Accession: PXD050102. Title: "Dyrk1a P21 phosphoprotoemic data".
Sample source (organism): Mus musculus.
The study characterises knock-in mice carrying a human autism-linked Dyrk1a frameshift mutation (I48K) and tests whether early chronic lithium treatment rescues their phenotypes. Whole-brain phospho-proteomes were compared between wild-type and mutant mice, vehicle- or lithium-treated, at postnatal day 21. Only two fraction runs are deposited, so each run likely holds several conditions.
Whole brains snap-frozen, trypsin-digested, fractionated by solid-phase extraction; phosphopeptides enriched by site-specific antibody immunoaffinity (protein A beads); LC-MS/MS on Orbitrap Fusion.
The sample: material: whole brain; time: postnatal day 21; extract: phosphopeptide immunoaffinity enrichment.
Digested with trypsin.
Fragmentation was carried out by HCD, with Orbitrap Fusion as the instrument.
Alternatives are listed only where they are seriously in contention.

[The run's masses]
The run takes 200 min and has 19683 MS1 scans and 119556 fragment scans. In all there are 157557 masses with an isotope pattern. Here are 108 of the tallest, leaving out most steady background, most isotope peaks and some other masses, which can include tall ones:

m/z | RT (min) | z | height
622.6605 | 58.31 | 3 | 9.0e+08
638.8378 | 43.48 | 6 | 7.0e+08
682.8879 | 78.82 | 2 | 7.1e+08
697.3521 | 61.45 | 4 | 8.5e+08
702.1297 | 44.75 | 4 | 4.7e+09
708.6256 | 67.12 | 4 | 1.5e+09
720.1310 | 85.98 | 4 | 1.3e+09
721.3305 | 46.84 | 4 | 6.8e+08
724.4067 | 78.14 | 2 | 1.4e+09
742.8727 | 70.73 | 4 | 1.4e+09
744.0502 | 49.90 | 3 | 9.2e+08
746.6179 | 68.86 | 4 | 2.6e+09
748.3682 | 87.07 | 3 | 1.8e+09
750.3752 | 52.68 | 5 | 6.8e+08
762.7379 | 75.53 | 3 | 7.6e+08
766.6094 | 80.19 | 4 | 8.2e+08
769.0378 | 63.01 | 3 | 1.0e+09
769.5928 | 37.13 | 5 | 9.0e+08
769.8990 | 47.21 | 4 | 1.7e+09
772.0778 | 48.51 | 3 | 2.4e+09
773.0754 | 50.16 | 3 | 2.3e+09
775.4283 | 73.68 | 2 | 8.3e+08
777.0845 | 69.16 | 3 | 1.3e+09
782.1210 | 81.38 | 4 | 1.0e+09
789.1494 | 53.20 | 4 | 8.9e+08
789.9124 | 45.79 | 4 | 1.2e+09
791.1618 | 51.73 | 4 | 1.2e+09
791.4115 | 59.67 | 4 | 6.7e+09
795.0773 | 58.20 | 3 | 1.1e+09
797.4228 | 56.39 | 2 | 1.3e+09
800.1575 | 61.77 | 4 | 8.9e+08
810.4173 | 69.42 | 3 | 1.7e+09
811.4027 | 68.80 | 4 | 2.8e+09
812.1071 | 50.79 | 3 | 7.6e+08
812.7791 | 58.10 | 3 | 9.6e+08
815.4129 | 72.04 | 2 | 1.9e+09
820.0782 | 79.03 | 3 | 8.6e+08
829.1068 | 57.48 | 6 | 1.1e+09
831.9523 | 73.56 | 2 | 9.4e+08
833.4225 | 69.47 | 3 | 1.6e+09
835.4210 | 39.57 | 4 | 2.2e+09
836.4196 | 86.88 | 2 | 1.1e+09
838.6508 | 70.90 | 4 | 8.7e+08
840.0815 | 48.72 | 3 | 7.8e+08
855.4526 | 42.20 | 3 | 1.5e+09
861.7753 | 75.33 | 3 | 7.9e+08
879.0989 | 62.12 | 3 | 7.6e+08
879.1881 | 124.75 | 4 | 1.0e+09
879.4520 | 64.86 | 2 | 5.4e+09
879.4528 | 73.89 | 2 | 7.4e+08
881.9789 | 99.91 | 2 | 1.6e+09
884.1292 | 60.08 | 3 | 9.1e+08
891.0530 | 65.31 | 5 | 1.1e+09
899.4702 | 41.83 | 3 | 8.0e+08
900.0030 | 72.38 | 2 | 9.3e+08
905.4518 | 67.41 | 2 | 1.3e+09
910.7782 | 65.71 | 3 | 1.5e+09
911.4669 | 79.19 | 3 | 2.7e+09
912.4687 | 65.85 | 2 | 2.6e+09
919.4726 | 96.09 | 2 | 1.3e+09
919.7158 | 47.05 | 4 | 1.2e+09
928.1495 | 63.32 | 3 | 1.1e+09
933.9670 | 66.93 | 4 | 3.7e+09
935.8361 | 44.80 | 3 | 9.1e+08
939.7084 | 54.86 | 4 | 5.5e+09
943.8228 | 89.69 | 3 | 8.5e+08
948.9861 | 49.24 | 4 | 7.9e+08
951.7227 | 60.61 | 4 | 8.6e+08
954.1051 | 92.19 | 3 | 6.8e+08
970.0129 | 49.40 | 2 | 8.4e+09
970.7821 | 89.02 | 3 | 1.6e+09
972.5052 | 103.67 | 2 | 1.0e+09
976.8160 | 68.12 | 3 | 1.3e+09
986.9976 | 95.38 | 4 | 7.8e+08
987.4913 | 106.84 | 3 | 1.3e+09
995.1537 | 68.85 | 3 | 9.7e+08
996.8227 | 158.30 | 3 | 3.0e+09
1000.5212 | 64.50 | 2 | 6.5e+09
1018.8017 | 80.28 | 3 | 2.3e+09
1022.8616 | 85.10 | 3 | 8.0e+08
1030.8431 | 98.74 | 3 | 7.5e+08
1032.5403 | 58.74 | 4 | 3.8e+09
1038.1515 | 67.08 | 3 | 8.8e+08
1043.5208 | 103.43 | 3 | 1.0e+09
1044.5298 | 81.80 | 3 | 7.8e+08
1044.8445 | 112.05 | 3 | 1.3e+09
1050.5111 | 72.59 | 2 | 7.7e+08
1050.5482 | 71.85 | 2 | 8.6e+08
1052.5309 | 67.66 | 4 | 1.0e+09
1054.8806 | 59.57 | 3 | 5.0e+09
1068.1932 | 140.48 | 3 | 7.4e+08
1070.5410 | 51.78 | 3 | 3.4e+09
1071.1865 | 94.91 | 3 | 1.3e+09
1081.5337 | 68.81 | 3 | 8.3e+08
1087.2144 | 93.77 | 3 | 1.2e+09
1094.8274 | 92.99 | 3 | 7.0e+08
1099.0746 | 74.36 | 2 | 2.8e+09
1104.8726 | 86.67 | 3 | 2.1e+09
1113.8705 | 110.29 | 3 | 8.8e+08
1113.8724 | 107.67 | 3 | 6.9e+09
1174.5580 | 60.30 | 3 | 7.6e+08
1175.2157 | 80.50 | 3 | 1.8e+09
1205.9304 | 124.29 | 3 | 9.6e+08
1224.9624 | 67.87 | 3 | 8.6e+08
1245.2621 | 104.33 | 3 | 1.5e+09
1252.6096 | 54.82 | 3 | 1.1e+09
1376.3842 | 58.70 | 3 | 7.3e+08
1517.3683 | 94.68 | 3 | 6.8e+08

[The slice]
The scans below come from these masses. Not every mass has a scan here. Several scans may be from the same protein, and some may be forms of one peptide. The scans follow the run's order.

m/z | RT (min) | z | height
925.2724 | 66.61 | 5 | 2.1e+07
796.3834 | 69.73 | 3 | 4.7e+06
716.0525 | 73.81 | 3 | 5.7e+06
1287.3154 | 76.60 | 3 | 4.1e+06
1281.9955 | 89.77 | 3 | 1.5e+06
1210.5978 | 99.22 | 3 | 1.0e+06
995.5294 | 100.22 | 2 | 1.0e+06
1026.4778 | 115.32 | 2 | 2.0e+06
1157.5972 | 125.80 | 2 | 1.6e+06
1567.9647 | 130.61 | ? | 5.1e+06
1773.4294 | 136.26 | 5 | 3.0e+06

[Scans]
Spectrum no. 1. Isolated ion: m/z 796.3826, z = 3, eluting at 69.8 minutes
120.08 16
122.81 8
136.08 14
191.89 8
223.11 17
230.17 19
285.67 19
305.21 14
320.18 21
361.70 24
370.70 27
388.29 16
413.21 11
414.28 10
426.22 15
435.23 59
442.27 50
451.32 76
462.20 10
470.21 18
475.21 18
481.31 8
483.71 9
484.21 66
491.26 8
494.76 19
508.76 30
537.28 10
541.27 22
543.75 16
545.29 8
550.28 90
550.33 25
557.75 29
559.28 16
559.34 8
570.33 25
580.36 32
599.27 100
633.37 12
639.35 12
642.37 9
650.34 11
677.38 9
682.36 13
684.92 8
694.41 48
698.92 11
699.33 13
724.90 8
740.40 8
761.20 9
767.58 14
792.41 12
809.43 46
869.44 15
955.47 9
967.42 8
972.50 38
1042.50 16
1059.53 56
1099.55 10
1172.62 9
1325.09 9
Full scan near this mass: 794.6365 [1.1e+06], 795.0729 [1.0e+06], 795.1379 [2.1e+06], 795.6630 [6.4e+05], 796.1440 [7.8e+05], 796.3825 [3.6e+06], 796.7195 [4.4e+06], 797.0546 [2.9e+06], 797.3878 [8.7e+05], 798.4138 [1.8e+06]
Possible sequences:
1. (tmtpro)-HQS(ph)TEFTISYDNEK(tmtpro): 0.95
Annotation:
- y1+, 451.32
- y2+, 580.36
- y3+, 694.41
- y4+, 809.43
- y5+, 972.50
- y6+, 1059.53
- y7+, 1172.62
- b1+, 442.27
- b2+, 570.33
- b2++, 285.67
- b5+, 967.42
- b5++, 484.21
- b6++, 557.75
- y3-NH3+, 677.38
- y4-NH3+, 792.41
- y5-NH3+, 955.47
- y6-NH3+, 1042.50
- b3-H3PO4+, 639.35
- b3-H3PO4++, 320.18
- b4-H3PO4+, 740.40
- b4-H3PO4++, 370.70
- b5-H3PO4+, 869.44
- b5-H3PO4++, 435.23
- b5-H2O++, 475.21
- b6-H3PO4++, 508.76
- b7-H3PO4++, 559.28
- b7-H2O++, 599.27
- b9-H2O++, 699.33
- a1+, 414.28
- F immonium, 120.08
- Y immonium, 136.08
- cleaved tag, 305.21

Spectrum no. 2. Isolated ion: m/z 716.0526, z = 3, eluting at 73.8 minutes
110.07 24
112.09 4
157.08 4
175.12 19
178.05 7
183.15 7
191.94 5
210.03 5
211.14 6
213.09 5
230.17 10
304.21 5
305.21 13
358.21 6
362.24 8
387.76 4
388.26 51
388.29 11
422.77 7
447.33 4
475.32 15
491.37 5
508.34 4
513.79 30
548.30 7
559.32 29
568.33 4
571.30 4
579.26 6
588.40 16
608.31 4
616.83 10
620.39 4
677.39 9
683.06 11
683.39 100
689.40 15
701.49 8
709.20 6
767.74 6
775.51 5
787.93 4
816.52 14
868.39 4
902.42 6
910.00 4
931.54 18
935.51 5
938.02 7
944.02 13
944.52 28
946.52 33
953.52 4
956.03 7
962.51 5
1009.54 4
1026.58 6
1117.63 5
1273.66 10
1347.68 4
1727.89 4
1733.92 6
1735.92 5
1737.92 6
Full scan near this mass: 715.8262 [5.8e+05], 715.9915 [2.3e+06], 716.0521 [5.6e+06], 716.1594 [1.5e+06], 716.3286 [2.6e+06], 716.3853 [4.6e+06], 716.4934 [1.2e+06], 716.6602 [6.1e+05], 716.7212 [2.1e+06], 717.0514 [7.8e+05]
Possible sequences:
1. (tmtpro)-GILLDDGSES(ph)PAK(tmtpro)R: 0.98
Annotation:
- y1+, 175.12
- y2++, 304.21
- y4+, 775.51
- y4++, 388.26
- y8++, 608.31
- b1+, 362.24
- b2+, 475.32
- b3+, 588.40
- b4+, 701.49
- b5+, 816.52
- b6+, 931.54
- y5-H3PO4++, 422.77
- y8-H3PO4+, 1117.63
- y8-H3PO4++, 559.32
- y9-H3PO4++, 616.83
- y10-H3PO4+, 1347.68
- b10-H3PO4+, 1273.66
- a2+, 447.33
- p-H3PO4+++, 683.39
- R-NH3 immonium, 112.09
- cleaved tag, 305.21

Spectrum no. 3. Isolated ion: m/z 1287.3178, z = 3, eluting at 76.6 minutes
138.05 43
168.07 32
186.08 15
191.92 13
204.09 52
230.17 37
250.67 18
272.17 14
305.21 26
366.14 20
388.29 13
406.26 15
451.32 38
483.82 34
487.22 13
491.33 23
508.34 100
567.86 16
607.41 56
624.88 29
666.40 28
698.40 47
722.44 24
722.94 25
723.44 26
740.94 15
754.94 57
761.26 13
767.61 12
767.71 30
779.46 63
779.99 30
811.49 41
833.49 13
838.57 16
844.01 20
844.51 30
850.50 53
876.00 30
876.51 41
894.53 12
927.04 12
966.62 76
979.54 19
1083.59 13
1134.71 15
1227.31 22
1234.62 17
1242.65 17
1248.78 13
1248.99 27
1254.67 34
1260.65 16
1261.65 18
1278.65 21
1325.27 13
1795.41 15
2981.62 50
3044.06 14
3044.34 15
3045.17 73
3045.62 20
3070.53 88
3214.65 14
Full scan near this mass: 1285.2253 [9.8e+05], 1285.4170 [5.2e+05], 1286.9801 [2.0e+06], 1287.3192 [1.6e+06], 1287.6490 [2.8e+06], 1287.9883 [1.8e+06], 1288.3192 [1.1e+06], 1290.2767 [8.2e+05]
Possible sequences:
1. (tmtpro)-TK(tmtpro)QPANM(ox)ILETGQESETTS(ph)EEAGDVGK(tmtpro) as its M+1 isotope: 0.65
2. (tmtpro)-TK(tmtpro)QPANM(ox)ILETGQESETT(ph)SEEAGDVGK(tmtpro) as its M+1 isotope: 0.25
Annotation, assuming the first:
- y1+, 451.32
- y2+, 508.34
- y3+, 607.41
- y4+, 722.44
- y5+, 779.46
- y6+, 850.50
- y7+, 979.54
- b1+, 406.26
- b2+, 838.57
- b3+, 966.62
- b3++, 483.82
- b5+, 1134.71
- b5++, 567.86
- b6++, 624.88
- b7++, 698.40
- b8++, 754.94
- b9++, 811.49
- b10++, 876.00
- b14++, 1083.59
- y10-H3PO4+, 1278.65
- cleaved tag, 305.21
- y4+ isotope, 723.44
- b10++ isotope, 876.51

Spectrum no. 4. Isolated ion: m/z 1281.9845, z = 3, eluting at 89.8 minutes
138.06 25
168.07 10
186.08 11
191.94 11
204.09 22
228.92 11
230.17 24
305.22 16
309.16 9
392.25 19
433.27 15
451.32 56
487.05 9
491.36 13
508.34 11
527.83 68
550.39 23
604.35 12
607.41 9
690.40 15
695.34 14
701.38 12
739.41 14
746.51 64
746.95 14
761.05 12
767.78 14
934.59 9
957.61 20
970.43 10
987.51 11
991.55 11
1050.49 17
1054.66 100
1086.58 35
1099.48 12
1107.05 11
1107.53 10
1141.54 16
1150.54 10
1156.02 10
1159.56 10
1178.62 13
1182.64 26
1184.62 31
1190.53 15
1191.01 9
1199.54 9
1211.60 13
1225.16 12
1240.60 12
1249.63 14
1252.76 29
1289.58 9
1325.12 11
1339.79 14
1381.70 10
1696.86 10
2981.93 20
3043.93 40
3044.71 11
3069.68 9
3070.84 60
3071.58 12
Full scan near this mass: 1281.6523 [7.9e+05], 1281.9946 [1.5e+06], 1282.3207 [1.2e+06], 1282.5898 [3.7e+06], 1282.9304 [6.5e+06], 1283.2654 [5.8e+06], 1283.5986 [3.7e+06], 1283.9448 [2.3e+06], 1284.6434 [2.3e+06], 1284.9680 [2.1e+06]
Possible sequences:
1. (tmtpro)-TK(tmtpro)QPANMILETGQES(ph)ETTSEEAGDVGK(tmtpro) as its M+1 isotope: 0.20
2. (tmtpro)-TK(tmtpro)QPANMILET(ph)GQESETTSEEAGDVGK(tmtpro) as its M+1 isotope: 0.15
3. (tmtpro)-TK(tmtpro)QPANMILETGQESET(ph)TSEEAGDVGK(tmtpro) as its M+1 isotope: 0.10
4. (tmtpro)-TK(tmtpro)QPANMILETGQESETTS(ph)EEAGDVGK(tmtpro) as its M+1 isotope: 0.05
5. anything else: 0.50
Annotation, assuming the first:
- y1+, 451.32
- y2+, 508.34
- y3+, 607.41
- b7++, 690.40
- b8++, 746.95
- y21-NH3++, 1289.58
- b17-H3PO4++, 1225.16
- cleaved tag, 305.22

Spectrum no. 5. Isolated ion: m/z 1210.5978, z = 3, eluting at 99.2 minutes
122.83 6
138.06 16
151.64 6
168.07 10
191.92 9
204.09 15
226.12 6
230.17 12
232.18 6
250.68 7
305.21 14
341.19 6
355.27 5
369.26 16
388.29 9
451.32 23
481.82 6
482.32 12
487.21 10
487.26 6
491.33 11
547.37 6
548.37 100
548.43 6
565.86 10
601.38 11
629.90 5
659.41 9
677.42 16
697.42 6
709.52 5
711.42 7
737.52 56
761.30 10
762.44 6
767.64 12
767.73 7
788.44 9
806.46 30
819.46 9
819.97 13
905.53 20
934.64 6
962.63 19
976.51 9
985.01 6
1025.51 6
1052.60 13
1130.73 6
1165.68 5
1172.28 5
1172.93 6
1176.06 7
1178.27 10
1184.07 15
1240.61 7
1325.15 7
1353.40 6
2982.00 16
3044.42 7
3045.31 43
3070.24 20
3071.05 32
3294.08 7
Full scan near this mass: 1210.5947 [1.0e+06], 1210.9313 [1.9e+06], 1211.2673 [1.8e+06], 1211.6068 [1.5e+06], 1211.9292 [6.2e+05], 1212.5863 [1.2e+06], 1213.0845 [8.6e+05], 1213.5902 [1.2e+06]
Possible sequences:
1. (tmtpro)-K(tmtpro)PQPAAGYTDS(ph)EDEGDDLFVEEPK(tmtpro): 0.95
Annotation:
- y1+, 451.32
- y2+, 548.37
- y3+, 677.42
- y4+, 806.46
- y5+, 905.53
- y6+, 1052.60
- y7+, 1165.68
- b1+, 737.52
- b1++, 369.26
- b3+, 962.63
- b3++, 481.82
- b5+, 1130.73
- b5++, 565.86
- b6++, 601.38
- b7++, 629.90
- b8++, 711.42
- b10++, 819.46
- y3-H2O+, 659.41
- y4-H2O+, 788.44
- b17-H3PO4++, 1184.07
- b18-H3PO4++, 1240.61
- a1+, 709.52
- a3+, 934.64
- PQ internal, 226.12
- cleaved tag, 305.21
- b10++ isotope, 819.97

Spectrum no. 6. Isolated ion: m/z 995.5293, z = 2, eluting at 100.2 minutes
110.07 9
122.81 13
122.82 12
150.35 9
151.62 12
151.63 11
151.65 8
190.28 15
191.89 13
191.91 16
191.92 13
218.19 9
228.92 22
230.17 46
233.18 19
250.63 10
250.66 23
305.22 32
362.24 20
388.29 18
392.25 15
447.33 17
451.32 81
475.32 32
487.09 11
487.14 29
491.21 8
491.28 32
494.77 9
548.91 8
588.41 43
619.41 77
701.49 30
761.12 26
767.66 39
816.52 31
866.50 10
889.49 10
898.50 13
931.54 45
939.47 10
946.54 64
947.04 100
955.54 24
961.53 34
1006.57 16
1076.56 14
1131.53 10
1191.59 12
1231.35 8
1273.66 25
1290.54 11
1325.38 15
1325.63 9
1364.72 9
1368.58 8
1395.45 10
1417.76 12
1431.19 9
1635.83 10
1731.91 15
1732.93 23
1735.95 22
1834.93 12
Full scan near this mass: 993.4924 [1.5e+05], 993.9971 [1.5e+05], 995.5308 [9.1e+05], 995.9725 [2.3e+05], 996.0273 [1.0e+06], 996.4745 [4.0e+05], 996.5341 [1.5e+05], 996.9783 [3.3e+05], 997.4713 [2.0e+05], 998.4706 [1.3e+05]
Against scan 2, this peptide measures about 156.09 Da lighter. Recurring here: that scan's b1+, b2+, b3+, b4+, b5+ and b6+. Shifted by that mass: scan 2's y4+ to 619.41 (y3+ here).
Possible sequences:
1. (tmtpro)-GILLDDGSES(ph)PAK(tmtpro): 0.90
2. (tmtpro)-GILLDDGS(ph)ESPAK(tmtpro): 0.10
Annotation, assuming the first:
- y1+, 451.32
- y3+, 619.41
- b1+, 362.24
- b2+, 475.32
- b3+, 588.41
- b4+, 701.49
- b5+, 816.52
- b6+, 931.54
- y7-H3PO4+, 961.53
- y8-H3PO4+, 1076.56
- y9-H3PO4+, 1191.59
- y11-H3PO4+, 1417.76
- b10-H3PO4+, 1273.66
- a2+, 447.33
- p-H3PO4++, 946.54
- cleaved tag, 305.22
- p-H3PO4++ isotope, 947.04

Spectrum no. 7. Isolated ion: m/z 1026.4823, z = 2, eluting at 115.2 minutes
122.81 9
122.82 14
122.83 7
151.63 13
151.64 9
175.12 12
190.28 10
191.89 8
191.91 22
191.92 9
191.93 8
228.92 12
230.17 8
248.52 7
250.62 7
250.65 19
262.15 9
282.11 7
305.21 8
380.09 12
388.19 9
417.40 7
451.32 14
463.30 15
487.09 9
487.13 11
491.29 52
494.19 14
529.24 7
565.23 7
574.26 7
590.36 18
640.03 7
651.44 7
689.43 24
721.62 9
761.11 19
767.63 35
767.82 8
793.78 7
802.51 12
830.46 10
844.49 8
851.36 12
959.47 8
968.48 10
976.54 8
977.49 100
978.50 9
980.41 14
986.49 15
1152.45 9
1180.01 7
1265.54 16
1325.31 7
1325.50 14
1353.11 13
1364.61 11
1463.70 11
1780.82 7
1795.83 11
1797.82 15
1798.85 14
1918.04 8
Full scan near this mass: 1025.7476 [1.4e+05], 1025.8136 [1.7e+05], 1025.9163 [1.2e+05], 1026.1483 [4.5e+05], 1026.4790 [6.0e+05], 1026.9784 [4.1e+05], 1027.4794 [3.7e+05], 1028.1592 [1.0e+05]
Possible sequences:
1. (tmtpro)-WVVIGDENYGEGS(ph)SR: 0.55
2. anything else: 0.45
Annotation:
- y1+, 175.12
- y2+, 262.15
- b1+, 491.29
- b2+, 590.36
- b3+, 689.43
- b4+, 802.51
- y4-H3PO4+, 388.19
- y6-H3PO4+, 574.26
- y8-H3PO4+, 851.36
- y9-H3PO4+, 980.41
- y11-H3PO4+, 1152.45
- y12-H3PO4+, 1265.54
- y13-H3PO4+, 1364.61
- a1+, 463.30
- p-H3PO4++, 977.49
- cleaved tag, 305.21

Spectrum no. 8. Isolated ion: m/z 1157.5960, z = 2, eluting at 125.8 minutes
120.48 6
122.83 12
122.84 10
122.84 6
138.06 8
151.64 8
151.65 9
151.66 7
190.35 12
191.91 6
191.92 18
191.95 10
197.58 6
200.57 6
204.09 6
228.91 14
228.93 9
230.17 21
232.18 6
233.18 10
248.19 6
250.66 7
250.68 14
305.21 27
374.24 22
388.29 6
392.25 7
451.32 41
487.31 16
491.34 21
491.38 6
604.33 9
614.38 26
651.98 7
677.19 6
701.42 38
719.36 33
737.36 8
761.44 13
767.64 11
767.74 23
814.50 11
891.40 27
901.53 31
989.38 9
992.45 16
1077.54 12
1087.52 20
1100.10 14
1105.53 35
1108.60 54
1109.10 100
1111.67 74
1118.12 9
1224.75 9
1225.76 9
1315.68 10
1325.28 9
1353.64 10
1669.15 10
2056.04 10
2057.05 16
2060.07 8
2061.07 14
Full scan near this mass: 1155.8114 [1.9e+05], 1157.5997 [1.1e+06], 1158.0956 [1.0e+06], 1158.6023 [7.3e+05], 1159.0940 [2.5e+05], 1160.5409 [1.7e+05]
Possible sequences:
1. (tmtpro)-S(ph)TEDGDTLPLSLSYK(tmtpro): 0.50
2. (tmtpro)-ST(ph)EDGDTLPLSLSYK(tmtpro): 0.45
Annotation, assuming the first:
- y1+, 451.32
- y2+, 614.38
- y3+, 701.42
- y4+, 814.50
- y5+, 901.53
- y7+, 1111.67
- y8+, 1224.75
- b6+, 989.38
- b3-H3PO4+, 604.33
- b4-H3PO4+, 719.36
- b6-H3PO4+, 891.40
- b7-H3PO4+, 992.45
- b8-H3PO4+, 1105.53
- b10-H3PO4+, 1315.68
- p-H3PO4++, 1108.60
- cleaved tag, 305.21
- p-H3PO4++ isotope, 1109.10
- y8+ isotope, 1225.76

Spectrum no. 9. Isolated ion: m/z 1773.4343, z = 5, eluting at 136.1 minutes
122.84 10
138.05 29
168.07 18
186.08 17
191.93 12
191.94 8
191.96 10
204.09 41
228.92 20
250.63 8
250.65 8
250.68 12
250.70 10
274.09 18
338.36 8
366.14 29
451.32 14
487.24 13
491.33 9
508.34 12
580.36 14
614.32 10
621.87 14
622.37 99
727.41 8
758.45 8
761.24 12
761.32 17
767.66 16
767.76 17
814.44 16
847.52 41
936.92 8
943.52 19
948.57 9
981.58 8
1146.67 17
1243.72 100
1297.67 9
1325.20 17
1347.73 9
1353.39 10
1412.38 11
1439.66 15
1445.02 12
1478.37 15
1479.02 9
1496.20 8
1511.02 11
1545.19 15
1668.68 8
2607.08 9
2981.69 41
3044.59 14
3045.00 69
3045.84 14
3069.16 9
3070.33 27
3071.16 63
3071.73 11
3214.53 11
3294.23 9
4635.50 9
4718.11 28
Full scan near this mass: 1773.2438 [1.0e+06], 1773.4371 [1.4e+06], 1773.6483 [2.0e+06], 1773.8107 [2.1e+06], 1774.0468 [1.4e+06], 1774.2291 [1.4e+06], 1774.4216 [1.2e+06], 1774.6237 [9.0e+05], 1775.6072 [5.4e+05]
Possible sequences: unidentified

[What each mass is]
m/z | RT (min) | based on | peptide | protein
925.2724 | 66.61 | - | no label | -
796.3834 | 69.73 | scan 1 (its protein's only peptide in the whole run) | (tmtpro)-HQS(ph)TEFTISYDNEK(tmtpro) | Dcbld1 (rests on one peptide)
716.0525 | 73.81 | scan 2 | (tmtpro)-GILLDDGSES(ph)PAK(tmtpro)R | Rbl2
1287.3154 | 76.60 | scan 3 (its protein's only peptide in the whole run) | (tmtpro)-TK(tmtpro)QPANM(ox)ILETGQESETTS(ph)EEAGDVGK(tmtpro) as its M+1 isotope (site uncertain) | Mia3 (rests on one peptide)
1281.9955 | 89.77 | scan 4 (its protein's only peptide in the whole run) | (tmtpro)-TK(tmtpro)QPANMILETGQES(ph)ETTSEEAGDVGK(tmtpro) as its M+1 isotope (only a guess) | Mia3, if the peptide is right (rests on one peptide)
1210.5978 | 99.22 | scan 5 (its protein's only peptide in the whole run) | (tmtpro)-K(tmtpro)PQPAAGYTDS(ph)EDEGDDLFVEEPK(tmtpro) | Mia3 (rests on one peptide)
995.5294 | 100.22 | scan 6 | (tmtpro)-GILLDDGSES(ph)PAK(tmtpro) (site uncertain) | Rbl2
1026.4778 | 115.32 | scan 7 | (tmtpro)-WVVIGDENYGEGS(ph)SR (uncertain) | Aco2, if the peptide is right
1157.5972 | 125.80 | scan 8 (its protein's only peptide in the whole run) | (tmtpro)-S(ph)TEDGDTLPLSLSYK(tmtpro) (site uncertain) | Mvd (rests on one peptide)
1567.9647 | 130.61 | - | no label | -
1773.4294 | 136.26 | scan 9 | no label | -

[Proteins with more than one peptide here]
- Scans 2 and 6: 2 peptides of Retinoblastoma-like protein 2 (Rbl2, Q64700). These scans cover residues 1099-1112 of its 1135 residues.
- Scans 3 and 5: 2 peptides of Transport and Golgi organization protein 1 homolog (Mia3, Q8BI84). These scans cover residues 411-434 and 754-780 of its 1930 residues. Scan 4 may belong here too.